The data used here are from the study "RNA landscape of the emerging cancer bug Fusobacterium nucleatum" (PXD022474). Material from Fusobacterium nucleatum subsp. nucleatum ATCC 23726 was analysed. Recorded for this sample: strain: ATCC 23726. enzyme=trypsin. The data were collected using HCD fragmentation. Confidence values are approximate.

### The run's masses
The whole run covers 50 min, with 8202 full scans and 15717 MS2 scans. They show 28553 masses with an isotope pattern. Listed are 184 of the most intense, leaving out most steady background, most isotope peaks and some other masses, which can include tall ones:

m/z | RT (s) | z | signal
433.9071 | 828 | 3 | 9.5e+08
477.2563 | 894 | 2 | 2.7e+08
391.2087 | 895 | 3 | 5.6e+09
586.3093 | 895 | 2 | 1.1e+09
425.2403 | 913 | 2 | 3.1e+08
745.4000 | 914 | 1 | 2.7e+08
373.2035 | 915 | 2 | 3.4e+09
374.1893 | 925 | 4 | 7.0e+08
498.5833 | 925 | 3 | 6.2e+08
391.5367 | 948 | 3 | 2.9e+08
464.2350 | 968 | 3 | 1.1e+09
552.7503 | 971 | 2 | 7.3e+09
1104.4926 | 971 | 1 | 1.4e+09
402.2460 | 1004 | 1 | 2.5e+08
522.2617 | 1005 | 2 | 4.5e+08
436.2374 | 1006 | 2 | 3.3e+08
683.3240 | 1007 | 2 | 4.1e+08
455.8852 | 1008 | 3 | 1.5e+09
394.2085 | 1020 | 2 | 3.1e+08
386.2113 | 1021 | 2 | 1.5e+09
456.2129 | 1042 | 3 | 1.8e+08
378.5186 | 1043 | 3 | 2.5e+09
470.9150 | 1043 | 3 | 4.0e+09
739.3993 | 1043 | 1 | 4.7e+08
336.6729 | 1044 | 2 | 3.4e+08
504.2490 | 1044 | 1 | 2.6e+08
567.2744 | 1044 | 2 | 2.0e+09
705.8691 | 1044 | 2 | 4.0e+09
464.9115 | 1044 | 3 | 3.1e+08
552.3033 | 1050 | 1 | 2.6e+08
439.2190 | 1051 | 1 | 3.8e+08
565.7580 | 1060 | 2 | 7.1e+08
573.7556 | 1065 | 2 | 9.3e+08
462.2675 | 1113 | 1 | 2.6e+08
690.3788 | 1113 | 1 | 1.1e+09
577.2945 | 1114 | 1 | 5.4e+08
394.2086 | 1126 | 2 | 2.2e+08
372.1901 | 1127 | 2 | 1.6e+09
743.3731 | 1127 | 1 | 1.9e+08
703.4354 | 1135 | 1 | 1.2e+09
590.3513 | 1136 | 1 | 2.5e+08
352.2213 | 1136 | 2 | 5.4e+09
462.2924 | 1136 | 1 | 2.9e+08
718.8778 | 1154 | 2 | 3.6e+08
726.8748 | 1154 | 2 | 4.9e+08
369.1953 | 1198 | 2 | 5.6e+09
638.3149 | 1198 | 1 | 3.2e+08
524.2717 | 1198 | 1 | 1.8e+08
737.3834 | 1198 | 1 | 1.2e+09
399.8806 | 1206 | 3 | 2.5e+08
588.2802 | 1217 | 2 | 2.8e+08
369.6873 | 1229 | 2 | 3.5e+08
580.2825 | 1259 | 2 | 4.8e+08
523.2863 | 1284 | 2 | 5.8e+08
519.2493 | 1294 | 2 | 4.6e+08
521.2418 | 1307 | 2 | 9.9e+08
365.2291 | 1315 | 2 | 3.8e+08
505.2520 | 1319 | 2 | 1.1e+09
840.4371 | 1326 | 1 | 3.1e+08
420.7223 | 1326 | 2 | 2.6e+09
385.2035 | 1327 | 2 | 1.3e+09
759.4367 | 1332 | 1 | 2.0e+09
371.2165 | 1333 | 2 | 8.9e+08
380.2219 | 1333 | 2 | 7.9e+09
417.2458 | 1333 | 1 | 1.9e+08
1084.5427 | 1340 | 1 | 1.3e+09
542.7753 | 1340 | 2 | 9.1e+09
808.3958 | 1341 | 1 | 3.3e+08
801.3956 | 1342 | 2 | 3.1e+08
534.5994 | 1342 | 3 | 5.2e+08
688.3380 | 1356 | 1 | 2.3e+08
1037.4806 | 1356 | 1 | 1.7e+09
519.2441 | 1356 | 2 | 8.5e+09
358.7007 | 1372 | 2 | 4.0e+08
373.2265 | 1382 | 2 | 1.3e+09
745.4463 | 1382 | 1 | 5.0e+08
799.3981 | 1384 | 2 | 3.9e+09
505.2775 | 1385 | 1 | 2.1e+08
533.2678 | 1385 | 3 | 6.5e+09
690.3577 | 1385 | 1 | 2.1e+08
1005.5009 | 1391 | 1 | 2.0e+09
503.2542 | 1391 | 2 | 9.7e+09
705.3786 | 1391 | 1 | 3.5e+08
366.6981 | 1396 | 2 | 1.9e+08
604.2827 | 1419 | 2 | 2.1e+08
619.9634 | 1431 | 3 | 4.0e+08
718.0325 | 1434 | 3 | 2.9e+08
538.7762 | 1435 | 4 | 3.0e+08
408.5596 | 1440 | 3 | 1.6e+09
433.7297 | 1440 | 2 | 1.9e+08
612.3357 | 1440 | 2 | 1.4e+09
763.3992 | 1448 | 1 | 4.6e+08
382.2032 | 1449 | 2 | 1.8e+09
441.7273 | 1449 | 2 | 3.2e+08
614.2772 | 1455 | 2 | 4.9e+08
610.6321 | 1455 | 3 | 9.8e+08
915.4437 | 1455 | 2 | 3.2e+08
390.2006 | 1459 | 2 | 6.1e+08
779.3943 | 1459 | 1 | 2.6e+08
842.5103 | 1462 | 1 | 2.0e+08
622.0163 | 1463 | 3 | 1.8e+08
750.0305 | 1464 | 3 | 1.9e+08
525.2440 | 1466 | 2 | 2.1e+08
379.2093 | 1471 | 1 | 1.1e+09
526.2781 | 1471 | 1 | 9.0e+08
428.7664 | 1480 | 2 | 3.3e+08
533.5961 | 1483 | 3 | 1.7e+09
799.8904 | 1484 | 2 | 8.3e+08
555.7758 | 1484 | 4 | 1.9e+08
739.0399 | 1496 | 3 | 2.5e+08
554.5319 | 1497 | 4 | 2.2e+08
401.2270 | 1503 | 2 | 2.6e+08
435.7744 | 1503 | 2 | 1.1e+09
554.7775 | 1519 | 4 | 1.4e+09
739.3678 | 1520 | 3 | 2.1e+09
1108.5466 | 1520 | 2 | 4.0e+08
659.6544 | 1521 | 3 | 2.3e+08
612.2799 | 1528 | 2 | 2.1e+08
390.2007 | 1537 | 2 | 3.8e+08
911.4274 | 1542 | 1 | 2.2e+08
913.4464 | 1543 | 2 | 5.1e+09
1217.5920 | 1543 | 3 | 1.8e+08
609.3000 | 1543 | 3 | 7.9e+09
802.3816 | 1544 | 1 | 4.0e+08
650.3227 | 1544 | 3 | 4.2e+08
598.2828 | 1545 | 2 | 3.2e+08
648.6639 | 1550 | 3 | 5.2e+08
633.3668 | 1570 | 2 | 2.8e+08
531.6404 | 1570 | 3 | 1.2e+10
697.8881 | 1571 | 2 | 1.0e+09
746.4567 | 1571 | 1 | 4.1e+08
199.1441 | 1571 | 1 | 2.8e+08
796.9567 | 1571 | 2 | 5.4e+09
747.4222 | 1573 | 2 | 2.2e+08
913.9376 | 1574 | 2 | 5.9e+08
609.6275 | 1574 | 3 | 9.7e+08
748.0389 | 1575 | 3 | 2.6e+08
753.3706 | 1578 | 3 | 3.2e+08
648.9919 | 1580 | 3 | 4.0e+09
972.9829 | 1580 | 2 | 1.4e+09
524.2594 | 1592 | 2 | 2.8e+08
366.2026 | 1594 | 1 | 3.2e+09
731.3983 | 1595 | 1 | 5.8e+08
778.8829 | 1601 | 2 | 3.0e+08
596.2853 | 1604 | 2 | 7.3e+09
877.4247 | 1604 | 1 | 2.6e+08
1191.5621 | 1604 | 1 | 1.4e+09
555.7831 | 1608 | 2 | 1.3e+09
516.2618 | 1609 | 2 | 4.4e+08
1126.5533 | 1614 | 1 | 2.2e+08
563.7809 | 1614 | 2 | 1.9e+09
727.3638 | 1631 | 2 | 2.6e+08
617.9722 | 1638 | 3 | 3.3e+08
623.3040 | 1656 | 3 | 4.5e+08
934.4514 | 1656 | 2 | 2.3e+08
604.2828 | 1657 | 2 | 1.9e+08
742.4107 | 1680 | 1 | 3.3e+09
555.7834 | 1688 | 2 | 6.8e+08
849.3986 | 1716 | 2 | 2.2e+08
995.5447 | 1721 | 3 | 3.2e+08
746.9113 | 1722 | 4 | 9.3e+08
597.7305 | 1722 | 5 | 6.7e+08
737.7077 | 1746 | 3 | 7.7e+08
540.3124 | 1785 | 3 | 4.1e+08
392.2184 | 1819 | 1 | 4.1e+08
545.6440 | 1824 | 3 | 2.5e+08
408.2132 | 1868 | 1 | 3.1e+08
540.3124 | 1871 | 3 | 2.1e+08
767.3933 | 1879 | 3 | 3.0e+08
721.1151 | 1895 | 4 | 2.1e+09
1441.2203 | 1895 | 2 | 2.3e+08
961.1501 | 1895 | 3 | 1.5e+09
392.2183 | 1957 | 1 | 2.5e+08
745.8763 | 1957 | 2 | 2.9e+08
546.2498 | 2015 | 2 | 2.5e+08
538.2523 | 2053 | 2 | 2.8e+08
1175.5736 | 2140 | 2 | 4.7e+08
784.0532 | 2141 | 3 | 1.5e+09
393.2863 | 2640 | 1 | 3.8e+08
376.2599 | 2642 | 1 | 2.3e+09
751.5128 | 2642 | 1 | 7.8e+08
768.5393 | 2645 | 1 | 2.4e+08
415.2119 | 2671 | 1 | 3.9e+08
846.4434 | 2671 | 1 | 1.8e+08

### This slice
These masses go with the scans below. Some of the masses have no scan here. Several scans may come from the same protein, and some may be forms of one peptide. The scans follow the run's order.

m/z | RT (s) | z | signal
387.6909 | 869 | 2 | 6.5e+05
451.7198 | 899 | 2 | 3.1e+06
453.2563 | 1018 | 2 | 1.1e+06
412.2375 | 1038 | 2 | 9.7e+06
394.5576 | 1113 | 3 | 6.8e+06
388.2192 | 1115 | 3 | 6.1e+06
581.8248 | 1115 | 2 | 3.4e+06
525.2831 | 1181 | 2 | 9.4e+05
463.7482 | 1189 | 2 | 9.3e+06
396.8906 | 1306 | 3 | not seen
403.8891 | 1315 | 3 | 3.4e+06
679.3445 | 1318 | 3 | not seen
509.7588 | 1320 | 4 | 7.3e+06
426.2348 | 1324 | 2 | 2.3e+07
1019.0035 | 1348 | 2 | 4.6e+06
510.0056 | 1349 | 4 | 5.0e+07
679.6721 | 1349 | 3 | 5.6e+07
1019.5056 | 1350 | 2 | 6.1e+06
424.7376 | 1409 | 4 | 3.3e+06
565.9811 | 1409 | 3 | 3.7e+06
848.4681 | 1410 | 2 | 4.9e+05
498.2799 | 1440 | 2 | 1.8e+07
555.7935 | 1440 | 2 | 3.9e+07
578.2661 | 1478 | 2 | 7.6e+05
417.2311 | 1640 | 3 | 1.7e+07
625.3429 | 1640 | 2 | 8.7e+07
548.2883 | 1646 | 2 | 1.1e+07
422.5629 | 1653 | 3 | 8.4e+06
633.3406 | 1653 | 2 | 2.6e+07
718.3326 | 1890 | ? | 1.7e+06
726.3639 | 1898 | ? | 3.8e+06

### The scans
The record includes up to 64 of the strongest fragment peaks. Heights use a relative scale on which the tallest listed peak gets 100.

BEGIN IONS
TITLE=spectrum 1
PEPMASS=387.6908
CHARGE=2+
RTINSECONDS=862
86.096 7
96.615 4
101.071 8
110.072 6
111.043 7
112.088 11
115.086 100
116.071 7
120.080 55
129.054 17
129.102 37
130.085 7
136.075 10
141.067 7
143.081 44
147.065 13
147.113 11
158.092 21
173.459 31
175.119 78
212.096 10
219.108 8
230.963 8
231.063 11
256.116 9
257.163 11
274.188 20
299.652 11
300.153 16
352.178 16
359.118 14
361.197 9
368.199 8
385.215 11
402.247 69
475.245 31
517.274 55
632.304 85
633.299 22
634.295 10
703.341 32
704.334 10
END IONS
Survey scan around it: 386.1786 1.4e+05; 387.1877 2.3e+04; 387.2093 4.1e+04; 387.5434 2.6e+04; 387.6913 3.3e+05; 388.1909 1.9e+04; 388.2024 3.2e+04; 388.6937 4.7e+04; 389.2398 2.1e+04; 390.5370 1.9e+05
Identified fragments:
* 115.086 = a2
* 632.304 = y5
* 175.119 = y1
* 402.247 = y3
* 517.274 = y4
* 143.081 = b2
* 703.341 = y6
* 158.092 = y1-NH3
* 274.188 = y2
* 352.178 = y6(2+)
* 359.118 = int DDQ
* 231.063 = int DD
* 385.215 = y3-NH3
* 112.088 = imm(R-NH3)
* 257.163 = y2-NH3
* 101.071 = imm(Q)
Proposed sequence: AADDQVR, probability 99%

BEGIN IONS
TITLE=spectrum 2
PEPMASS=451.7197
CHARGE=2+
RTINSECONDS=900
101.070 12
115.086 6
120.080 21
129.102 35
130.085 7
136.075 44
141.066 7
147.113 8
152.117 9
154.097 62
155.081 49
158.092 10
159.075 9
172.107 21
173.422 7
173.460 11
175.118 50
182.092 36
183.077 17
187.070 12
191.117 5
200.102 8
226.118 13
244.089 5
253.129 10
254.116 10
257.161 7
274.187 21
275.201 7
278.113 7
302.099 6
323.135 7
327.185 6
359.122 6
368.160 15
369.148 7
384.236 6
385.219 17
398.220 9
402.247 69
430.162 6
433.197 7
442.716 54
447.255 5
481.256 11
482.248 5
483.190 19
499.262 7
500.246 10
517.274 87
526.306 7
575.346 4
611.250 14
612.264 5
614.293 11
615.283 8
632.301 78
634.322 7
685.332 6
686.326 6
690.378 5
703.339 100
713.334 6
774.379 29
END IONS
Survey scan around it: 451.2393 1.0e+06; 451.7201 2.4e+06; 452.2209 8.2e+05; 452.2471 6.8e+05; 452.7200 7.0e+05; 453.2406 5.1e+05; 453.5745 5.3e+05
Relative to scan 1, this peptide measures about 128.06 Da heavier. Recurring here: that scan's y1, y2, y3, y4, y5 and y6.
Identified fragments:
* 703.339 = y6
* 517.274 = y4
* 632.301 = y5
* 402.247 = y3
* 442.716 = precursor-H2O(2+)
* 175.118 = y1
* 182.092 = b2-H2O
* 774.379 = y7
* 274.187 = y2
* 172.107 = a2
* 483.190 = b5-H2O
* 385.219 = y3-NH3
* 183.077 = b2-NH3
* 368.160 = b4-H2O
* 611.250 = b6-H2O
* 187.070 = int AD
* 101.070 = a1
* 614.293 = y5-H2O
* 253.129 = b3-H2O
* 158.092 = y1-NH3
* 254.116 = b3-NH3
* 500.246 = y4-NH3
* 159.075 = int AD-CO
* 200.102 = b2
* 615.283 = y5-NH3
* 257.161 = y2-NH3
* 499.262 = y4-H2O
* 302.099 = int ADD
* 359.122 = int DDQ
* 384.236 = y3-H2O
* 685.332 = y6-H2O
Proposed sequence: QAADDQVR, probability 99%

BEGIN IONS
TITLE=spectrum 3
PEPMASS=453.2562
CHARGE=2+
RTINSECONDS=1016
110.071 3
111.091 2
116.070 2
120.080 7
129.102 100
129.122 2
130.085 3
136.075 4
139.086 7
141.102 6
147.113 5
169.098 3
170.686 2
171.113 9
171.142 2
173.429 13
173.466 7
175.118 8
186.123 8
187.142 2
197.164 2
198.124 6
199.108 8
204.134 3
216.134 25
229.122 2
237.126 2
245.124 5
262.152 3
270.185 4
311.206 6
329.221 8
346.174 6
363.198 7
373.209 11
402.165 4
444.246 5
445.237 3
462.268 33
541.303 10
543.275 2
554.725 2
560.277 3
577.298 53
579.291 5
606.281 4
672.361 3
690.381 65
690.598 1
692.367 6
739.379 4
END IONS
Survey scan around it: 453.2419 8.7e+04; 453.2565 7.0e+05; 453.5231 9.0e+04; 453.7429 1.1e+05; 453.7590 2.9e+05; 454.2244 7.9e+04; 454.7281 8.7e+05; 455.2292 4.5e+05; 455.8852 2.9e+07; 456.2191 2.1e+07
Identified fragments:
* 690.381 = y6
* 577.298 = y5
* 462.268 = y4
* 216.134 = b2
* 199.108 = b2-NH3
* 329.221 = b3
* 175.118 = y1
* 363.198 = y3
* 198.124 = b2-H2O
* 346.174 = y3-NH3
* 311.206 = b3-H2O
* 444.246 = b4
* 245.124 = y2-NH3
* 560.277 = y5-NH3
* 262.152 = y2
* 672.361 = y6-H2O
* 445.237 = y4-NH3
Proposed sequence: SKIDVTSR, probability 99%

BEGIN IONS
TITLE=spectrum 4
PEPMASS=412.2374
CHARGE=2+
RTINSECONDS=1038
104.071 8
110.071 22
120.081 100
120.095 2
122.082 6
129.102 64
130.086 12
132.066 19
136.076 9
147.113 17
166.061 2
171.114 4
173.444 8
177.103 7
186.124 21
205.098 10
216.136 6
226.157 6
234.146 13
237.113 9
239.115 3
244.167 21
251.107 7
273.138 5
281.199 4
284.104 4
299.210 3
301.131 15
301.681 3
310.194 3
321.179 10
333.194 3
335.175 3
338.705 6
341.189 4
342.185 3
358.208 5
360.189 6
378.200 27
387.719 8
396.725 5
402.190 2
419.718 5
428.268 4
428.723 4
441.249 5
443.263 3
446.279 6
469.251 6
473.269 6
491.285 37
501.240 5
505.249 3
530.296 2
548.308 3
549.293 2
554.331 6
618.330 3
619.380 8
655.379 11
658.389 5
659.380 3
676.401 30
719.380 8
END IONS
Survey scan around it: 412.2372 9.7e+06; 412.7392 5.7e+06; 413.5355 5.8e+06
Identified fragments:
* 120.081 = imm(F)
* 129.102 = y1-H2O
* 491.285 = y5
* 676.401 = y7
* 378.200 = y4
* 186.124 = int GK
* 147.113 = y1
* 234.146 = y2
* 130.086 = y1-NH3
* 321.179 = y3
* 205.098 = b2
* 619.380 = y6
* 177.103 = a2
* 338.705 = y7(2+)
* 446.279 = b4
* 473.269 = y5-H2O
* 360.189 = y4-H2O
* 216.136 = y2-H2O
* 658.389 = y7-H2O
* 428.268 = b4-H2O
* 171.114 = int LG
* 310.194 = y6(2+)
* 333.194 = b3
* 659.380 = y7-NH3
* 299.210 = int GKL
* 301.681 = y6-NH3(2+)
Proposed sequence: FGKLGSSK, probability 99%

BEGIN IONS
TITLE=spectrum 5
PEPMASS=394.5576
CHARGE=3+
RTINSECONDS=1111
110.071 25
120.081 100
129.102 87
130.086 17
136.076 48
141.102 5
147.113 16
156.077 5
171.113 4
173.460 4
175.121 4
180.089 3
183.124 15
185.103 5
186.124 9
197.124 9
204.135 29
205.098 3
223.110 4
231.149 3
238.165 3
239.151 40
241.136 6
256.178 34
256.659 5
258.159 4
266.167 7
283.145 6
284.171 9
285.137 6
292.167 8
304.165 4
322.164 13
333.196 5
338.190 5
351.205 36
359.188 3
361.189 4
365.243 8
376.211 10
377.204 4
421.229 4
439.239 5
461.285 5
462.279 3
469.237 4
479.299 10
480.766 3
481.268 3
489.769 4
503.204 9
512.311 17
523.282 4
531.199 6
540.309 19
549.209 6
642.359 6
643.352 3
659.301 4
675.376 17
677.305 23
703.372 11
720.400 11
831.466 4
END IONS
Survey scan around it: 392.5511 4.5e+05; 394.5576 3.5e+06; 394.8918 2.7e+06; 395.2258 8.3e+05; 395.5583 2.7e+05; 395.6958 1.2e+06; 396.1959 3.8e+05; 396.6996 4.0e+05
Identified fragments:
* 120.081 = b2-NH3(2+)
* 129.102 = y1-H2O
* 136.076 = imm(Y)
* 239.151 = b2-NH3
* 351.205 = y3
* 256.178 = b2
* 204.135 = y2
* 110.071 = imm(H)
* 540.309 = b4
* 675.376 = a5
* 130.086 = y1-NH3
* 512.311 = a4
* 147.113 = y1
* 703.372 = b5
* 479.299 = y4
* 376.211 = b3-NH3
* 186.124 = y2-H2O
* 197.124 = b3(2+)
* 292.167 = int YK
* 365.243 = a3
* 285.137 = int HF
* 642.359 = y5
* 461.285 = y4-H2O
* 439.239 = int FYK
* 333.196 = y3-H2O
* 831.466 = b6
* 489.769 = b7(2+)
* 523.282 = b4-NH3
* 481.268 = b7-H2O(2+) iso1
* 480.766 = b7-H2O(2+)
* 462.279 = y4-NH3
* 238.165 = b2-H2O
* 205.098 = int FG
Proposed sequence: VRHFYKFGK, probability 99%

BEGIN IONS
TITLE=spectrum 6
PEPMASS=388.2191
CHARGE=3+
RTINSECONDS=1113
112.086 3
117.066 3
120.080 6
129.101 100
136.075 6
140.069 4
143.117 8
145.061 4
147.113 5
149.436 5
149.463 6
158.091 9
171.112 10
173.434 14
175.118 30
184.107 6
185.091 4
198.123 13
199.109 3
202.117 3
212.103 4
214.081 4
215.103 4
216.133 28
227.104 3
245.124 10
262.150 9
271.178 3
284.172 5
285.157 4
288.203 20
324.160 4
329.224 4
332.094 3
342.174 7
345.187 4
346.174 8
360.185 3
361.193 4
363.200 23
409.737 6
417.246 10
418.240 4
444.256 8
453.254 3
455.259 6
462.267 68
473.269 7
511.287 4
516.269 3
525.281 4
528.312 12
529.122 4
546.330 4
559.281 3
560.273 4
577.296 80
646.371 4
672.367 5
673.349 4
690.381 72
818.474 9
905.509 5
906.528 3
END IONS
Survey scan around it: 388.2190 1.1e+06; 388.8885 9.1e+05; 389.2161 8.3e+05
Compared with scan 3, the neutral mass is about 257.14 Da heavier. The peaks in common include scan 3's y1, y2, y3, y4, y5 and y6. Shifted by that mass: scan 3's b2 to 473.269 (b5 here).
Identified fragments:
* 577.296 = y5
* 690.381 = y6
* 462.267 = y4
* 175.118 = y1
* 216.133 = int SK
* 363.200 = y3
* 198.123 = int SK-H2O
* 171.112 = b2
* 245.124 = y2-NH3
* 818.474 = y7
* 262.150 = y2
* 158.091 = y1-NH3
* 346.174 = y3-NH3
* 143.117 = a2
* 444.256 = y4-H2O
* 473.269 = b5
* 455.259 = b5-H2O
* 409.737 = y7(2+)
* 672.367 = y6-H2O
* 905.509 = y8
* 560.273 = y5-NH3
* 345.187 = y3-H2O
* 215.103 = int DV
* 673.349 = y6-NH3
* 145.061 = int GS
* 525.281 = y10(2+)
* 117.066 = int GS-CO
* 516.269 = y10-H2O(2+)
* 112.086 = imm(R-NH3)
* 453.254 = y8(2+)
* 559.281 = y5-H2O
* 360.185 = int GSSK
Proposed sequence: LGSSKIDVTSR, probability 99%

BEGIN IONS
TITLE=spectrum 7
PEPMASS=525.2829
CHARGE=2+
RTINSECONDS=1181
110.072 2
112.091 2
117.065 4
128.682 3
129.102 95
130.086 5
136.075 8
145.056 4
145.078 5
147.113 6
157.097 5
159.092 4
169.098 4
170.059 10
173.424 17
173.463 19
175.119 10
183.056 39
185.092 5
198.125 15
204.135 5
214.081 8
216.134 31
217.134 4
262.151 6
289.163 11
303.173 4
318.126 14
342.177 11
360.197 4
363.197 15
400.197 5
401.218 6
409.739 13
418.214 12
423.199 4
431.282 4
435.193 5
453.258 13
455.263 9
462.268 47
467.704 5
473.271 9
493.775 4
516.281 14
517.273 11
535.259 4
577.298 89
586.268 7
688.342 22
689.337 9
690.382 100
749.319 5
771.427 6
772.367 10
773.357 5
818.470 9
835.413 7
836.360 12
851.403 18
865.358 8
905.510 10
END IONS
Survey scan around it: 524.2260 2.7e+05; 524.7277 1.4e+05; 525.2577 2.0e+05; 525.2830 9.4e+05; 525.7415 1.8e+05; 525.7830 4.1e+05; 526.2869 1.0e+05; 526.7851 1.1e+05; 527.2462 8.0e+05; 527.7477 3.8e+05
Against scan 6, the neutral mass is about 113.08 Da lighter. The peaks in common include scan 6's y3, y4, y5, y6, y7, y7(2+), y8 and y8(2+).
Identified fragments:
* 690.382 = y6
* 577.298 = y5
* 462.268 = y4
* 216.134 = int SK
* 363.197 = y3
* 198.125 = int SK-H2O
* 516.281 = precursor-H2O(2+)
* 409.739 = y7(2+)
* 453.258 = y8(2+)
* 342.177 = b4-H2O
* 175.119 = y1
* 905.510 = y8
* 455.263 = b5-H2O
* 818.470 = y7
* 473.271 = b5
* 214.081 = b3-H2O
* 262.151 = y2
* 117.065 = a2
Proposed sequence: GSSKIDVTSR, probability 99%

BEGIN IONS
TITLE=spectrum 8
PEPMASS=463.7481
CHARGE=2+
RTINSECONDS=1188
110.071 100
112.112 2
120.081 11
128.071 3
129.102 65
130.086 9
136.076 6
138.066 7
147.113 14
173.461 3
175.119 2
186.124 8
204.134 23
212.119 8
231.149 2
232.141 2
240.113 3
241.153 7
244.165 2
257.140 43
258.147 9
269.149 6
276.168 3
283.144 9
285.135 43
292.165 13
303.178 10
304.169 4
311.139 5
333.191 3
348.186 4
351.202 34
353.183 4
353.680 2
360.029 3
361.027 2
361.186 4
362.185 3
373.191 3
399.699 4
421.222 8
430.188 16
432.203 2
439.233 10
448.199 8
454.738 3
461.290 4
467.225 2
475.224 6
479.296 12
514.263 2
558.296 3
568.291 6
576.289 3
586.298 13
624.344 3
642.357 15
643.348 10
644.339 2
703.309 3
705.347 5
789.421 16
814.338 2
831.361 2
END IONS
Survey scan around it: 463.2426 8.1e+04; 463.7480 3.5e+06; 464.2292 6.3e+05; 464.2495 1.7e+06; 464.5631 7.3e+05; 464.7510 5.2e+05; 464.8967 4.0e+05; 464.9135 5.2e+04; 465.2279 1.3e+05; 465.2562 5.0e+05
Against scan 5, this peptide measures about 255.17 Da lighter. The peaks in common include that scan's y1, y2, y3, y4 and y5. Moved by the same mass, divided by the ion's charge: scan 5's b4 to 285.135 (b2 here), b5 to 448.199 (b3 here), b6 to 576.289 (b4 here), b7(2+) to 362.185 (b5(2+) here).
Identified fragments:
* 110.071 = imm(H)
* 129.102 = y1-H2O
* 257.140 = a2
* 285.135 = b2
* 351.202 = y3
* 204.134 = y2
* 789.421 = y6
* 430.188 = b3-H2O
* 642.357 = y5
* 147.113 = y1
* 292.165 = int YK
* 586.298 = int FYKF
* 479.296 = y4
* 120.081 = imm(F)
* 439.233 = int FYK
* 130.086 = y1-NH3
* 283.144 = int FY-CO
* 186.124 = y2-H2O
* 448.199 = b3
* 136.076 = imm(Y)
* 705.347 = b5-H2O
* 311.139 = int FY
* 353.183 = b5-H2O(2+)
* 461.290 = y4-H2O
* 454.738 = precursor-H2O(2+)
* 333.191 = y3-H2O
* 576.289 = b4
* 362.185 = b5(2+)
* 276.168 = int KF
Proposed sequence: HFYKFGK, probability 99%

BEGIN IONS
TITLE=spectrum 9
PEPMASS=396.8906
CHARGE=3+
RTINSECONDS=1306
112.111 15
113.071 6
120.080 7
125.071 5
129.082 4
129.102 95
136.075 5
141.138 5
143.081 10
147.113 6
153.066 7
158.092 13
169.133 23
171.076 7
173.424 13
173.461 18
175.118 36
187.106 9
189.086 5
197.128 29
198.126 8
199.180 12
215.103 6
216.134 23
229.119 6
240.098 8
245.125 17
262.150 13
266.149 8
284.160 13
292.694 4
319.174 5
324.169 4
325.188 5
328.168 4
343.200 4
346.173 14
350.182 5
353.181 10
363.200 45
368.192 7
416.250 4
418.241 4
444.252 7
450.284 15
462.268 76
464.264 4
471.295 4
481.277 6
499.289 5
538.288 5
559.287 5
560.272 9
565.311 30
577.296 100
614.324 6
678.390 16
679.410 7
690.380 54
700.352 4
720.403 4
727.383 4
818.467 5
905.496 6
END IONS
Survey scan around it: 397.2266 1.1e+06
Against scan 6, this peptide measures about 26.01 Da heavier. Recurring here: scan 6's y1, y2, y3, y4, y5, y6, y7 and y8. Moved by the same mass: scan 6's b2 to 197.128, b5 to 499.289.
Identified fragments:
* 577.296 = y5
* 462.268 = y4
* 690.380 = y6
* 363.200 = y3
* 175.118 = y1
* 197.128 = b2
* 216.134 = int SK
* 169.133 = a2
* 245.125 = y2-NH3
* 112.111 = a1
* 346.173 = y3-NH3
* 284.160 = b3
* 262.150 = y2
* 158.092 = y1-NH3
* 353.181 = b4-H2O
* 187.106 = int DV-CO
* 560.272 = y5-NH3
* 198.126 = int SK-H2O
* 266.149 = b3-H2O
* 171.076 = int TS-H2O
* 444.252 = y4-H2O
* 215.103 = int DV
* 481.277 = b5-H2O
* 229.119 = int ID
* 905.496 = y8
* 499.289 = b5
* 189.086 = int TS
* 559.287 = y5-H2O
* 818.467 = y7
* 471.295 = a5
* 464.264 = b9(2+)
* 416.250 = int SSKI
Proposed sequence: [Delta:H(2)C(2)]-LGSSKIDVTSR, probability 85% or other, probability 15%

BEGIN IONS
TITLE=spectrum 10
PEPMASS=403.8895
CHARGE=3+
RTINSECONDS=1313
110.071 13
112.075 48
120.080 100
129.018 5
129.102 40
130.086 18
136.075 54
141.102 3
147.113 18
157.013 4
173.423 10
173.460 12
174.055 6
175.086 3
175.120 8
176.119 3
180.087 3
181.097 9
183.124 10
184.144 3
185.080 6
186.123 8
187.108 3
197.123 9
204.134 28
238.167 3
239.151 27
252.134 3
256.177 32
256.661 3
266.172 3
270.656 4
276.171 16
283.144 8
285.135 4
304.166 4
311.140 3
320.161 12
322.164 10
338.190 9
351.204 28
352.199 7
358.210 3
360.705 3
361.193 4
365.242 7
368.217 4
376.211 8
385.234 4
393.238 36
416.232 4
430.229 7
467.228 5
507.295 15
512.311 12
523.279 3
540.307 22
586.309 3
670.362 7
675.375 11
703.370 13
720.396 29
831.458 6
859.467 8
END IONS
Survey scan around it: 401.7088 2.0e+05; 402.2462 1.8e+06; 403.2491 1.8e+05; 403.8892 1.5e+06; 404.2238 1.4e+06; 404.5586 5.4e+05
Against scan 5, this peptide measures about 28.00 Da heavier. The peaks in common include scan 5's b2, b3(2+), b4, b5, y1, y2 and y3. Moved by the same mass: that scan's b6 to 859.467, y4 to 507.295, y5 to 670.362.
Identified fragments:
* 120.080 = b2-NH3(2+)
* 136.075 = imm(Y)
* 129.102 = y1-H2O
* 393.238 = b3
* 256.177 = b2
* 351.204 = y3
* 204.134 = y2
* 239.151 = b2-NH3
* 540.307 = b4
* 130.086 = y1-NH3
* 147.113 = y1
* 276.171 = int K[Formyl]F-CO
* 507.295 = y4
* 110.071 = imm(H)
* 703.370 = b5
* 320.161 = int YK[Formyl]
* 512.311 = a4
* 675.375 = a5
* 197.123 = b3(2+)
* 186.123 = y2-H2O
* 859.467 = b6
* 376.211 = b3-NH3
* 283.144 = int FY-CO
* 365.242 = a3
* 670.362 = y5
* 430.229 = b6(2+)
* 467.228 = int FYK[Formyl]
* 304.166 = int K[Formyl]F
* 285.135 = int HF
* 270.656 = b4(2+)
* 187.108 = y2-NH3
* 523.279 = b4-NH3
* 311.140 = int FY
* 238.167 = b2-H2O
Proposed sequence: VRHFYK[Formyl]FGK, probability 90%

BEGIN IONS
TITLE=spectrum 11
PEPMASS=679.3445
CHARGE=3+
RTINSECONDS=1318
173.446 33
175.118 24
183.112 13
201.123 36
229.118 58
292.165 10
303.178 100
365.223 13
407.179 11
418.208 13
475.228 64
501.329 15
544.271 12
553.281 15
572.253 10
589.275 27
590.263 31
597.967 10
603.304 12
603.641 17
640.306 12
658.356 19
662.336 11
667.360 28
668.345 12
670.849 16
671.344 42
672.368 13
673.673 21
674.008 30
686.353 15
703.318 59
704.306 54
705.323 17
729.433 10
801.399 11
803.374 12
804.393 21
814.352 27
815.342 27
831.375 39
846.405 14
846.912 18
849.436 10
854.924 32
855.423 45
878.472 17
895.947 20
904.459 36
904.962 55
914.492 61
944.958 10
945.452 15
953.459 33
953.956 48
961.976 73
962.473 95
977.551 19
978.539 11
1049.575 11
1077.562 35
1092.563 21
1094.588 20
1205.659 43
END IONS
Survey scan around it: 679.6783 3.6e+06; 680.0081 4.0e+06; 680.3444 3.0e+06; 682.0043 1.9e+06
Identified fragments:
* 303.178 = y3
* 962.473 = y17(2+) iso1
* 961.976 = y17(2+)
* 475.228 = y5
* 914.492 = b8
* 703.318 = y7
* 229.118 = b2
* 904.962 = y16(2+) iso1
* 953.956 = y17-NH3(2+) iso1
* 855.423 = y15(2+) iso1
* 1205.659 = b10
* 831.375 = y8
* 201.123 = a2
* 904.459 = y16(2+)
* 1077.562 = b9
* 953.459 = y17-NH3(2+)
* 854.924 = y15(2+)
* 674.008 = precursor-NH3(3+) iso1
* 667.360 = b11(2+)
* 589.275 = y6
* 814.352 = y8-NH3
* 175.118 = y1
* 673.673 = precursor-NH3(3+)
* 804.393 = y14(2+)
* 895.947 = y16-NH3(2+)
* 658.356 = b11-H2O(2+)
* 846.912 = y15-NH3(2+) iso1
* 846.405 = y15-NH3(2+)
* 418.208 = y4
* 672.368 = b6
* 407.179 = y8-H2O(2+)
* 801.399 = b14-NH3(2+)
* 572.253 = y6-NH3
* 292.165 = int YK
Proposed sequence: IDVTSRLEYKQNNGDAGR, probability 99%

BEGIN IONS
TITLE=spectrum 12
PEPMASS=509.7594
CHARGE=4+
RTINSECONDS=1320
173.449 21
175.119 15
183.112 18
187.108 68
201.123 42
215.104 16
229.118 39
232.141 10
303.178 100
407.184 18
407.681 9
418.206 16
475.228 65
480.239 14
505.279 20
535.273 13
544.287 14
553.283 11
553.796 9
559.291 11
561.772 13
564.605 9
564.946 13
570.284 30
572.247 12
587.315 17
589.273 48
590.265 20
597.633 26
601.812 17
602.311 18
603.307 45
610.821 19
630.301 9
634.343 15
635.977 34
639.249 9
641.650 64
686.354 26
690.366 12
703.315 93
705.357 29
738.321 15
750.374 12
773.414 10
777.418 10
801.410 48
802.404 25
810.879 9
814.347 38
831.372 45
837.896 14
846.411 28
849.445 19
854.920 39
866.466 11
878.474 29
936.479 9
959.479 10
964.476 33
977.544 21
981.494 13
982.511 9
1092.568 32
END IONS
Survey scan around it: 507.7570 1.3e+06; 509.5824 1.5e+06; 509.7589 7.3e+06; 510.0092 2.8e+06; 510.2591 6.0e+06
The same neutral mass as scan 11, in a different charge state and at about the same time. The peaks in common include that scan's y1, y3, y4, y5, y6, y7, y8 and y15(2+).
Identified fragments:
* 303.178 = y3
* 703.315 = y7
* 187.108 = int DV-CO
* 475.228 = y5
* 641.650 = y17(3+)
* 589.273 = y6
* 801.410 = b14-NH3(2+)
* 603.307 = y16(3+)
* 831.372 = y8
* 201.123 = a2
* 229.118 = b2
* 854.920 = y15(2+)
* 814.347 = y8-NH3
* 570.284 = y15(3+)
* 846.411 = y15-NH3(2+)
* 407.184 = y8-H2O(2+)
* 418.206 = y4
* 215.104 = int DV
* 175.119 = y1
* 480.239 = y9(2+)
* 561.772 = y10(2+)
* 572.247 = y6-NH3
* 232.141 = y2
* 407.681 = y8-NH3(2+)
Proposed sequence: IDVTSRLEYKQNNGDAGR, probability 99%

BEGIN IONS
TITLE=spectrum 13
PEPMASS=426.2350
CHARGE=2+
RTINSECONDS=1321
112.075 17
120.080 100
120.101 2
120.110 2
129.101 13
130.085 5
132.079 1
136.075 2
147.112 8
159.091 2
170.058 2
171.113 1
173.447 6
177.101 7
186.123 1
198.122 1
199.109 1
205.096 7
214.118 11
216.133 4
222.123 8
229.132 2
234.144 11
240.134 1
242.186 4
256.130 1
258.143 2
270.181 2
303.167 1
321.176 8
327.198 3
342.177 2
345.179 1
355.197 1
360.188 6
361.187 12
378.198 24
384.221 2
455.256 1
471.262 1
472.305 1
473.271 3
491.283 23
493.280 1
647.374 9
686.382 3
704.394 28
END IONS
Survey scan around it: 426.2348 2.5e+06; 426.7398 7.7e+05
Against scan 4, this peptide measures about 28.00 Da heavier. Shared peaks include that scan's b2, y1, y2, y3, y4 and y5. Moved by the same mass: that scan's b3 to 361.187, y6 to 647.374, y7 to 704.394.
Identified fragments:
* 120.080 = imm(F)
* 704.394 = y7
* 378.198 = y4
* 491.283 = y5
* 129.101 = y1-H2O
* 361.187 = b3
* 214.118 = int GK[Formyl]
* 234.144 = y2
* 647.374 = y6
* 321.176 = y3
* 147.112 = y1
* 205.096 = b2
* 177.101 = a2
* 360.188 = y4-H2O
* 130.085 = y1-NH3
* 216.133 = y2-H2O
* 242.186 = int K[Formyl]L-CO
* 686.382 = y7-H2O
* 473.271 = y5-H2O
* 270.181 = int K[Formyl]L
* 258.143 = int LGS
* 384.221 = int GK[Formyl]LG
* 303.167 = y3-H2O
* 240.134 = int LGS-H2O
* 345.179 = int LGSS
* 186.123 = int GK[Formyl]-CO
* 171.113 = int LG
Proposed sequence: FGK[Formyl]LGSSK, probability 90%

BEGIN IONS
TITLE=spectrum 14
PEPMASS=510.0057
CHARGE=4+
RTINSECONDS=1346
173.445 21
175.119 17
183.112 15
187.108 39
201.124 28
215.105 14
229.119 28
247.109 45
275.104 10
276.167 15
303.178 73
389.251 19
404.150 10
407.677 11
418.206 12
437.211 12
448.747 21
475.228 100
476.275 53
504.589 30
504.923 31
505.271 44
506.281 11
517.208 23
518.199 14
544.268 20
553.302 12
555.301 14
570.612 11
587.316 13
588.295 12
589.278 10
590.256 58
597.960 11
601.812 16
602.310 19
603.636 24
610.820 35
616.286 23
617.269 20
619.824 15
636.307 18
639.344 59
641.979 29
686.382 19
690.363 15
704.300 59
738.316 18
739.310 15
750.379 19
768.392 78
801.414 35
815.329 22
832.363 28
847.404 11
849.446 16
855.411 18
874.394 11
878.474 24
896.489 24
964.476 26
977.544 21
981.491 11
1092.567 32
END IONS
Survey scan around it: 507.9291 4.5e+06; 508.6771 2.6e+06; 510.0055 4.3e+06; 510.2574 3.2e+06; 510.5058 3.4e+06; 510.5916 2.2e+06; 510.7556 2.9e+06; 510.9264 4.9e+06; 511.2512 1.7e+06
Compared with scan 11, the neutral mass is about 0.98 Da heavier. The peaks in common include that scan's b2, y1, y3, y4 and y5. Shifted by that mass, divided by the ion's charge: that scan's y6 to 590.256, y7 to 704.300, y8 to 832.363, y15(2+) to 855.411.
Identified fragments:
* 475.228 = y5
* 303.178 = y3
* 704.300 = y7
* 590.256 = y6
* 641.979 = y17(3+)
* 201.124 = a2
* 229.119 = b2
* 832.363 = y8
* 603.636 = y16(3+)
* 896.489 = b8-H2O
* 815.329 = y8-NH3
* 448.747 = b8-H2O(2+)
* 855.411 = y15(2+)
* 175.119 = y1
* 418.206 = y4
* 407.677 = y8-H2O(2+)
* 570.612 = y15(3+)
Proposed sequence: IDVTSRLEYKQNN[Deamidated]GDAGR, probability 98%

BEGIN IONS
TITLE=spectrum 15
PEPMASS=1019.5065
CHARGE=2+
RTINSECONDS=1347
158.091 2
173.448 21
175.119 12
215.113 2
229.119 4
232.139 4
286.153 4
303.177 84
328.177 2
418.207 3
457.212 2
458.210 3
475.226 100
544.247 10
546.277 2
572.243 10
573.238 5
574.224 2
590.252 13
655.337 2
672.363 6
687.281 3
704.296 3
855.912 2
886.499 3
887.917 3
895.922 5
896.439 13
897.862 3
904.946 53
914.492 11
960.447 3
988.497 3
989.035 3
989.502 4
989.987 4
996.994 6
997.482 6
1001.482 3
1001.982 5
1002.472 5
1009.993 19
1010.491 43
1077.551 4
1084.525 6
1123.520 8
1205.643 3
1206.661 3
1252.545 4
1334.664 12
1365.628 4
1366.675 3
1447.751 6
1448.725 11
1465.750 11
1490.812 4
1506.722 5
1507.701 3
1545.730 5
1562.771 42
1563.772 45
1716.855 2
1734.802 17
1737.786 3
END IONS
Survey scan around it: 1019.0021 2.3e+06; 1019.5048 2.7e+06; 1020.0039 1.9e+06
Identified fragments:
* 475.226 = y5
* 303.177 = y3
* 904.946 = y16(2+)
* 1563.772 = b13 iso1
* 1010.491 = precursor-NH3(2+)
* 1562.771 = b13
* 1009.993 = precursor-H2O(2+)
* 1734.802 = b15
* 590.252 = y6
* 896.439 = y16-NH3(2+)
* 175.119 = y1
* 914.492 = b8
* 572.243 = y6-H2O
* 1123.520 = y10
* 1447.751 = b12
* 672.363 = b6
* 1545.730 = b13-NH3
* 286.153 = y3-NH3
* 232.139 = y2
* 1365.628 = y12
* 1077.551 = b9
* 229.119 = b2
* 1252.545 = y11
* 704.296 = y7
* 1205.643 = b10
* 960.447 = y9
* 418.207 = y4
* 687.281 = y7-NH3
* 886.499 = a8
* 457.212 = y5-H2O
* 655.337 = b6-NH3
* 158.091 = y1-NH3
* 215.113 = y2-NH3
Proposed sequence: IDVTSRLEYKQNN[Deamidated]GDAGR selected as M+1, probability 90%

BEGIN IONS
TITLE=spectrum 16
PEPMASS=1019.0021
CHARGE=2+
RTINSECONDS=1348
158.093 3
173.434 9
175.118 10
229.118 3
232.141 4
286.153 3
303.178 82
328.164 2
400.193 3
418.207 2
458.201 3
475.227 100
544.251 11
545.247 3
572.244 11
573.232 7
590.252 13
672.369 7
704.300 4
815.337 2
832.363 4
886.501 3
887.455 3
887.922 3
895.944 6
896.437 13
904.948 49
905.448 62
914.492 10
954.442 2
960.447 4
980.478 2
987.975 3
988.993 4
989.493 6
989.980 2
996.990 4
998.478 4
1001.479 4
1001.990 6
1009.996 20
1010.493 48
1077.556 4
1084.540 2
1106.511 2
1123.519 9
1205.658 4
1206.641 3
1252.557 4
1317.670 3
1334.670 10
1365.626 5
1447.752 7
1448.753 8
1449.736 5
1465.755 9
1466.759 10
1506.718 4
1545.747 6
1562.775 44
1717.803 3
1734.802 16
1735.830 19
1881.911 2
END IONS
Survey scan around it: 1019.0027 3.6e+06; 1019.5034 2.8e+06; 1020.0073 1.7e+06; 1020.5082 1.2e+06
Same neutral mass as scan 14, at another charge and at about the same time. The peaks in common include that scan's b2, y1, y3, y4, y5, y6, y7 and y8.
Identified fragments:
* 475.227 = y5
* 303.178 = y3
* 905.448 = y16(2+) iso1
* 904.948 = y16(2+)
* 1010.493 = precursor-NH3(2+)
* 1562.775 = b13
* 1009.996 = precursor-H2O(2+)
* 1734.802 = b15
* 590.252 = y6
* 896.437 = y16-NH3(2+)
* 572.244 = y6-H2O
* 175.118 = y1
* 914.492 = b8
* 1123.519 = y10
* 1448.753 = b12 iso1
* 1447.752 = b12
* 672.369 = b6
* 573.232 = y6-NH3
* 1545.747 = b13-NH3
* 895.944 = y16-H2O(2+)
* 1365.626 = y12
* 832.363 = y8
* 1205.658 = b10
* 704.300 = y7
* 960.447 = y9
* 1252.557 = y11
* 1077.556 = b9
* 232.141 = y2
* 458.201 = y5-NH3
* 286.153 = y3-NH3
* 1717.803 = b15-NH3
* 158.093 = y1-NH3
* 229.118 = b2
* 886.501 = a8
* 400.193 = y4-H2O
* 418.207 = y4
* 815.337 = y8-NH3
Proposed sequence: IDVTSRLEYKQNN[Deamidated]GDAGR, probability 99%

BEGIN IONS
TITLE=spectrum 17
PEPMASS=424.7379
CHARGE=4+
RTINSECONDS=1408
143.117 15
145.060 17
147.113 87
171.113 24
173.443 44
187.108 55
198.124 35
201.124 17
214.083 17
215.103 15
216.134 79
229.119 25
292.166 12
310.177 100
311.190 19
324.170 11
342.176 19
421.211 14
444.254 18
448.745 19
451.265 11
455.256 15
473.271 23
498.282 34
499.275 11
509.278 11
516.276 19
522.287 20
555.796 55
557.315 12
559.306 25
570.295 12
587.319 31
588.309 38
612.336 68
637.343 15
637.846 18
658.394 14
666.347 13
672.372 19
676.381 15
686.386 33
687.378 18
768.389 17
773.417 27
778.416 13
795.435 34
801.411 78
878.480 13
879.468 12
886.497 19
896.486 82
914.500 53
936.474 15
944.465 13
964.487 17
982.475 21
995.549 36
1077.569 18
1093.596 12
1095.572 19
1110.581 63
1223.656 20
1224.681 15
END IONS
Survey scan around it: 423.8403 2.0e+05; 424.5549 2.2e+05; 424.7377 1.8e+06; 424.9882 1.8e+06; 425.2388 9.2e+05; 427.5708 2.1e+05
Compared with scan 6, this peptide measures about 533.29 Da heavier. Recurring here: scan 6's b2 and b5. Moved by the same mass: scan 6's y2 to 795.435 (y6 here), y3 to 896.486 (y7 here), y4 to 995.549 (y8 here), y5 to 1110.581 (y9 here), y6 to 1223.656 (y10 here).
Identified fragments:
* 310.177 = y2
* 147.113 = y1
* 896.486 = y7
* 216.134 = int SK
* 612.336 = y10(2+)
* 1110.581 = y9
* 187.108 = int DV-CO
* 555.796 = y9(2+)
* 995.549 = y8
* 198.124 = int SK-H2O
* 498.282 = y8(2+)
* 795.435 = y6
* 229.119 = int ID
* 171.113 = b2
* 473.271 = b5
* 1223.656 = y10
* 448.745 = y7(2+)
* 444.254 = int VTSR
* 201.124 = int VT
* 145.060 = int GS
* 215.103 = int DV
* 143.117 = a2
* 676.381 = y11(2+)
* 455.256 = b5-H2O
* 421.211 = y3-H2O
* 778.416 = y6-NH3
* 878.480 = y7-H2O
* 879.468 = y7-NH3
* 292.166 = y2-H2O
* 451.265 = y11(3+)
* 509.278 = y13(3+)
Proposed sequence: LGSSKIDVTSRLEYK, probability 99%

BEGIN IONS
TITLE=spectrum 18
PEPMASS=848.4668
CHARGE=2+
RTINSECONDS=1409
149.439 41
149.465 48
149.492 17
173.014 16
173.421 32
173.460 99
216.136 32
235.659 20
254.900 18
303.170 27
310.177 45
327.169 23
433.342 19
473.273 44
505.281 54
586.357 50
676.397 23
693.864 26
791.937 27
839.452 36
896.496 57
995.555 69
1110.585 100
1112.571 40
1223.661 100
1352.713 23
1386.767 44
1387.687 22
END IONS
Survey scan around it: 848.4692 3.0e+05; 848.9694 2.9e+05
Same neutral mass as scan 17, at another charge and at about the same time. Recurring here: that scan's b5, y2, y7, y8, y9 and y10.
Identified fragments:
* 1223.661 = y10
* 1110.585 = y9
* 995.555 = y8
* 896.496 = y7
* 586.357 = b6
* 310.177 = y2
* 1386.767 = b13
* 473.273 = b5
* 216.136 = int SK
* 791.937 = y14(2+)
* 303.170 = int SSK
* 327.169 = b4-H2O
Proposed sequence: LGSSKIDVTSRLEYK, probability 90%

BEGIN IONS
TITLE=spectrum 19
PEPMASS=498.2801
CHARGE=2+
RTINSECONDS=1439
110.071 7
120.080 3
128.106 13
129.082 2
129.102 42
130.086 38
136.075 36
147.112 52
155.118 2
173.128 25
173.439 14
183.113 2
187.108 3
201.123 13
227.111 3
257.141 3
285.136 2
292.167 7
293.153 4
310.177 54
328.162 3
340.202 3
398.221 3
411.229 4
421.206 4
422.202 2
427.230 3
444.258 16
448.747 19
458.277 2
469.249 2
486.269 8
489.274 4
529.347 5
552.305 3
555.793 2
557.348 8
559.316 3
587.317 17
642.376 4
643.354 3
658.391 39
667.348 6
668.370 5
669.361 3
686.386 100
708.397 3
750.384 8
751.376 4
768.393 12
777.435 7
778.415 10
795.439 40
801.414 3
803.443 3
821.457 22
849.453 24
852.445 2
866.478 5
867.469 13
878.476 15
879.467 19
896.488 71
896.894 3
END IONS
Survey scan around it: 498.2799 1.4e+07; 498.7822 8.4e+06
Relative to scan 18, this peptide measures about 700.37 Da lighter. The peaks in common include scan 18's y2 and y7. Shifted by that mass: scan 18's b13 to 686.386 (b6 here).
Identified fragments:
* 686.386 = b6
* 896.488 = y7
* 310.177 = y2
* 147.112 = y1
* 129.102 = y1-H2O
* 795.439 = y6
* 658.391 = a6
* 130.086 = y1-NH3
* 136.075 = imm(Y)
* 173.128 = a2
* 849.453 = b7
* 821.457 = a7
* 879.467 = y7-NH3
* 448.747 = y7(2+)
* 444.258 = b4
* 878.476 = y7-H2O
* 201.123 = b2
* 778.415 = y6-NH3
* 486.269 = int SRLE
* 557.348 = b5
* 777.435 = y6-H2O
* 292.167 = y2-H2O
* 668.370 = b6-H2O
* 529.347 = a5
* 421.206 = y3-H2O
* 489.274 = precursor-H2O(2+)
* 293.153 = y2-NH3
* 669.361 = b6-NH3
* 398.221 = y6(2+)
* 552.305 = y4
* 427.230 = b4-NH3
* 708.397 = y5
* 183.113 = b2-H2O
* 458.277 = int TSRL
Proposed sequence: VTSRLEYK, probability 99%

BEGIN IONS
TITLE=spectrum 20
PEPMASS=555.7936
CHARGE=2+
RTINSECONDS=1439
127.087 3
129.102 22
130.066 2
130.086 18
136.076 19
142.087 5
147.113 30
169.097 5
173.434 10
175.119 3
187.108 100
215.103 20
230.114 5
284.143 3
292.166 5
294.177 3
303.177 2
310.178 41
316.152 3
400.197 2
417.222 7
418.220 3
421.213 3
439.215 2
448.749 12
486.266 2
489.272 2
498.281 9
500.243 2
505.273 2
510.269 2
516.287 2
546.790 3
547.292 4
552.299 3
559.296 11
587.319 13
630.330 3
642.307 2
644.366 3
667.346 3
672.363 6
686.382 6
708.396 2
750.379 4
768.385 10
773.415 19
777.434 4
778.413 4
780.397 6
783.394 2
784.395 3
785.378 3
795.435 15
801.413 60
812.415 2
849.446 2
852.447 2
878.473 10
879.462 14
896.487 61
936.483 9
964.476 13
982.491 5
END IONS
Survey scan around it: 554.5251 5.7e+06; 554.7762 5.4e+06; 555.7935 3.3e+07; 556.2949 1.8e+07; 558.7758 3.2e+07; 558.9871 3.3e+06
Compared with scan 19, this peptide measures about 115.03 Da heavier. The two peak together, so the shorter may have broken off the longer in the ion source. The peaks in common include scan 19's y1, y2, y4, y5, y6, y7 and y7(2+). Moved by the same mass: that scan's b2 to 316.152 (b3 here), b5 to 672.363 (b6 here), b6 to 801.413 (b7 here), b7 to 964.476 (b8 here).
Identified fragments:
* 187.108 = a2
* 896.487 = y7
* 801.413 = b7
* 310.178 = y2
* 147.113 = y1
* 129.102 = y1-H2O
* 215.103 = b2
* 136.076 = imm(Y)
* 773.415 = a7
* 130.086 = y1-NH3
* 795.435 = y6
* 879.462 = y7-NH3
* 964.476 = b8
* 448.749 = y7(2+)
* 878.473 = y7-H2O
* 498.281 = y8(2+)
* 936.483 = a8
* 672.363 = b6
* 292.166 = y2-H2O
* 778.413 = y6-NH3
* 777.434 = y6-H2O
* 552.299 = y4
* 421.213 = y3-H2O
* 546.790 = precursor-H2O(2+)
* 784.395 = b7-NH3
* 316.152 = b3
* 783.394 = b7-H2O
* 708.396 = y5
* 489.272 = y8-H2O(2+)
* 486.266 = int SRLE
* 439.215 = y3
Proposed sequence: DVTSRLEYK, probability 99%

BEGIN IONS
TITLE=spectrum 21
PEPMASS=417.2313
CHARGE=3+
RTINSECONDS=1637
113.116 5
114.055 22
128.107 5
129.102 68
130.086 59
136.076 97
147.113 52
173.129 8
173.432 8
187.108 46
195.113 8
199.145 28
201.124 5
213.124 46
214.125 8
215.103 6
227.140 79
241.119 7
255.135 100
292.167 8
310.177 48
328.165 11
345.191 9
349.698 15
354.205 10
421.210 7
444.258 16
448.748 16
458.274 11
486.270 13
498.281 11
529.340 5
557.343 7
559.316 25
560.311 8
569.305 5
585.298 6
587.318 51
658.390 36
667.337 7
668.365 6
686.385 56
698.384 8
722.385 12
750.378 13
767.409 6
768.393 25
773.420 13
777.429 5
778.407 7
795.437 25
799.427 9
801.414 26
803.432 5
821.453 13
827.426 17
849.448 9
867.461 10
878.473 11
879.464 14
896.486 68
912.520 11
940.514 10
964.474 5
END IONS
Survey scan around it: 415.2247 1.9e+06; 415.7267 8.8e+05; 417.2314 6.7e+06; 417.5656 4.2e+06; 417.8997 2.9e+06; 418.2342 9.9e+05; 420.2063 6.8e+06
Against scan 20, the neutral mass is about 139.10 Da heavier. Shared peaks include scan 20's y1, y2, y6, y7, y7(2+) and y8(2+). Shifted by that mass: scan 20's b2 to 354.205 (b3 here), b7 to 940.514 (b8 here).
Identified fragments:
* 255.135 = b2
* 136.076 = imm(Y)
* 227.140 = a2
* 129.102 = y1-H2O
* 896.486 = y7
* 130.086 = y1-NH3
* 147.113 = y1
* 310.177 = y2
* 187.108 = int DV-CO
* 795.437 = y6
* 448.748 = y7(2+)
* 444.258 = int VTSR
* 349.698 = b6(2+)
* 879.464 = y7-NH3
* 486.270 = int SRLE
* 912.520 = a8
* 498.281 = y8(2+)
* 458.274 = int TSRL
* 878.473 = y7-H2O
* 354.205 = b3
* 940.514 = b8
* 345.191 = int TSR
* 698.384 = b6
* 292.167 = y2-H2O
* 173.129 = int VT-CO
* 778.407 = y6-NH3
* 421.210 = y3-H2O
* 215.103 = int DV
* 201.124 = int VT
* 777.429 = y6-H2O
Proposed sequence: [Delta:H(2)C(2)]-IDVTSRLEYK, probability 85% or other, probability 15%

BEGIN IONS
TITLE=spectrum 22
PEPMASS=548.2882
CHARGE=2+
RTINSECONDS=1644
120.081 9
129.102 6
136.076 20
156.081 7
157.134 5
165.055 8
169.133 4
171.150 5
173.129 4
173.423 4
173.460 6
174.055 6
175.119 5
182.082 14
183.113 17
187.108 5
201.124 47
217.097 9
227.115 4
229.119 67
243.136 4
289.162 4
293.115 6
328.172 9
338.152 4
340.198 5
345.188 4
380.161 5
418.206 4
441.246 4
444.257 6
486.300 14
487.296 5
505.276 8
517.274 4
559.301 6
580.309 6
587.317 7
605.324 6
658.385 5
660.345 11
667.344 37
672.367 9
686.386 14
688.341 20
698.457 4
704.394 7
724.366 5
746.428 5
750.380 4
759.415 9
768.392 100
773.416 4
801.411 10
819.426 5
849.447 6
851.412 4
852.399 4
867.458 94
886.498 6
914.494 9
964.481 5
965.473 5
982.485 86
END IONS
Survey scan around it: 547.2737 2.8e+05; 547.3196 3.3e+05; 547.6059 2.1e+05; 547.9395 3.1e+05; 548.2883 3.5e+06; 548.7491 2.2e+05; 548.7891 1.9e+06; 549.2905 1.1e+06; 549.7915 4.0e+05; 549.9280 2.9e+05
Against scan 11, the neutral mass is about 940.45 Da lighter. Recurring here: that scan's b2, b6 and b8.
Identified fragments:
* 768.392 = y6
* 867.458 = y7
* 982.485 = y8
* 229.119 = b2
* 201.124 = a2
* 667.344 = y5
* 136.076 = imm(Y)
* 182.082 = y1
* 328.172 = b6-NH3(2+)
* 672.367 = b6
* 914.494 = b8
* 293.115 = y2-H2O
* 886.498 = a8
* 849.447 = y7-H2O
* 580.309 = y4
* 444.257 = int VTSR
* 964.481 = y8-H2O
* 750.380 = y6-H2O
* 243.136 = int LE
* 345.188 = int TSR
Proposed sequence: IDVTSRLEY, probability 99%

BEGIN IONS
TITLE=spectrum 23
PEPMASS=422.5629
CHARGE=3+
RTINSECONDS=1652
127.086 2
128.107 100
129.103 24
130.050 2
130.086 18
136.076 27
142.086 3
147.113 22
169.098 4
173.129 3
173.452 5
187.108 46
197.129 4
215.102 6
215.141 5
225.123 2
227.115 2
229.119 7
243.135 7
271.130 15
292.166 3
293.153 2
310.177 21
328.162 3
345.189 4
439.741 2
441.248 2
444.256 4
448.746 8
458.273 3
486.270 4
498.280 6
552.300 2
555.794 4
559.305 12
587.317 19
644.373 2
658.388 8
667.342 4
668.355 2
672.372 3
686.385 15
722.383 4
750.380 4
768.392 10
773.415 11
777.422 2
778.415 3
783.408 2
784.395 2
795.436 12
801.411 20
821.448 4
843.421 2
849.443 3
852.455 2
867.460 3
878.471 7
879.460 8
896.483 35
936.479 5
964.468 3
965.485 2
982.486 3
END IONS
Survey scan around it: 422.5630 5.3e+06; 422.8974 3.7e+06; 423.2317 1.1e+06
Relative to scan 21, this peptide measures about 15.99 Da heavier. Shared peaks include scan 21's y1, y2, y6, y7, y7(2+) and y8(2+). Moved by the same mass: that scan's b2 to 271.130.
Identified fragments:
* 128.107 = a1
* 187.108 = int DV-CO
* 896.483 = y7
* 136.076 = imm(Y)
* 129.103 = y1-H2O
* 147.113 = y1
* 310.177 = y2
* 130.086 = y1-NH3
* 271.130 = b2
* 795.436 = y6
* 448.746 = y7(2+)
* 879.460 = y7-NH3
* 878.471 = y7-H2O
* 243.135 = a2
* 215.102 = int DV
* 498.280 = y8(2+)
* 555.794 = y9(2+)
* 486.270 = int SRLE
* 345.189 = int TSR
* 444.256 = int VTSR
* 458.273 = int TSRL
* 292.166 = y2-H2O
* 778.415 = y6-NH3
* 777.422 = y6-H2O
* 552.300 = y4
* 439.741 = y7-H2O(2+)
* 293.153 = y2-NH3
Proposed sequence: [Acetyl]-IDVTSRLEYK, probability 90%

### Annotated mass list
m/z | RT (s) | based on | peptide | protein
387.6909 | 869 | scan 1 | AADDQVR | Major outer membrane protein (D5RCR8)
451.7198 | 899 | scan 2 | QAADDQVR | Major outer membrane protein (D5RCR8)
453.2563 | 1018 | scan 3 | SKIDVTSR | Major outer membrane protein (D5RCR8)
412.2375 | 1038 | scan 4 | FGKLGSSK | Major outer membrane protein (D5RCR8)
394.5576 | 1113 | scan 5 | VRHFYKFGK | Major outer membrane protein (D5RCR8)
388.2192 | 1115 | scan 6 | LGSSKIDVTSR | Major outer membrane protein (D5RCR8)
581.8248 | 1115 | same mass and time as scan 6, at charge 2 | LGSSKIDVTSR | Major outer membrane protein (D5RCR8)
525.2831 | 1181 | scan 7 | GSSKIDVTSR | Major outer membrane protein (D5RCR8)
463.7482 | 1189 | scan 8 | HFYKFGK | Major outer membrane protein (D5RCR8)
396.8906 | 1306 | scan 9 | [Delta:H(2)C(2)]-LGSSKIDVTSR | Major outer membrane protein (D5RCR8)
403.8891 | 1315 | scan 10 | VRHFYK[Formyl]FGK | Major outer membrane protein (D5RCR8)
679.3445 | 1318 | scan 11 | IDVTSRLEYKQNNGDAGR | Major outer membrane protein (D5RCR8)
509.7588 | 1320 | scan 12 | IDVTSRLEYKQNNGDAGR | Major outer membrane protein (D5RCR8)
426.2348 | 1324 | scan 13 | FGK[Formyl]LGSSK | Major outer membrane protein (D5RCR8)
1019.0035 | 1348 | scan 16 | IDVTSRLEYKQNN[Deamidated]GDAGR | Major outer membrane protein (D5RCR8)
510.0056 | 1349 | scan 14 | IDVTSRLEYKQNN[Deamidated]GDAGR | Major outer membrane protein (D5RCR8)
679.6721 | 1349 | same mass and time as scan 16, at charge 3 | IDVTSRLEYKQNN[Deamidated]GDAGR | Major outer membrane protein (D5RCR8)
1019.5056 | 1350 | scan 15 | IDVTSRLEYKQNN[Deamidated]GDAGR selected as M+1 | Major outer membrane protein (D5RCR8)
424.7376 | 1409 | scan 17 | LGSSKIDVTSRLEYK | Major outer membrane protein (D5RCR8)
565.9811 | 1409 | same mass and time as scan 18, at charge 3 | LGSSKIDVTSRLEYK | Major outer membrane protein (D5RCR8)
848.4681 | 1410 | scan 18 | LGSSKIDVTSRLEYK | Major outer membrane protein (D5RCR8)
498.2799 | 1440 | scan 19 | VTSRLEYK | Major outer membrane protein (D5RCR8)
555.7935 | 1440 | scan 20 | DVTSRLEYK | Major outer membrane protein (D5RCR8)
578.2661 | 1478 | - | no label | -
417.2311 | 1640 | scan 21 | [Delta:H(2)C(2)]-IDVTSRLEYK | Major outer membrane protein (D5RCR8)
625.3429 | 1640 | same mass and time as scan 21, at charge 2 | [Delta:H(2)C(2)]-IDVTSRLEYK | Major outer membrane protein (D5RCR8)
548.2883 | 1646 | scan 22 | IDVTSRLEY | Major outer membrane protein (D5RCR8)
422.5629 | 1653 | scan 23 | [Acetyl]-IDVTSRLEYK | Major outer membrane protein (D5RCR8)
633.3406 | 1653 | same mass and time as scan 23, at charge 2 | [Acetyl]-IDVTSRLEYK | Major outer membrane protein (D5RCR8)
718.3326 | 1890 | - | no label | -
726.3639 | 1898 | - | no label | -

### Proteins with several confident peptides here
- Scans 1, 2, 3, 4, 5, 6, 7, 8, 9, 10, 11, 12, 13, 14, 15, 16, 17, 18, 19, 20, 21, 22 and 23: 14 peptides of Major outer membrane protein (HMPREF0397_1003, D5RCR8). These scans cover residues 125-164 of its 368 residues.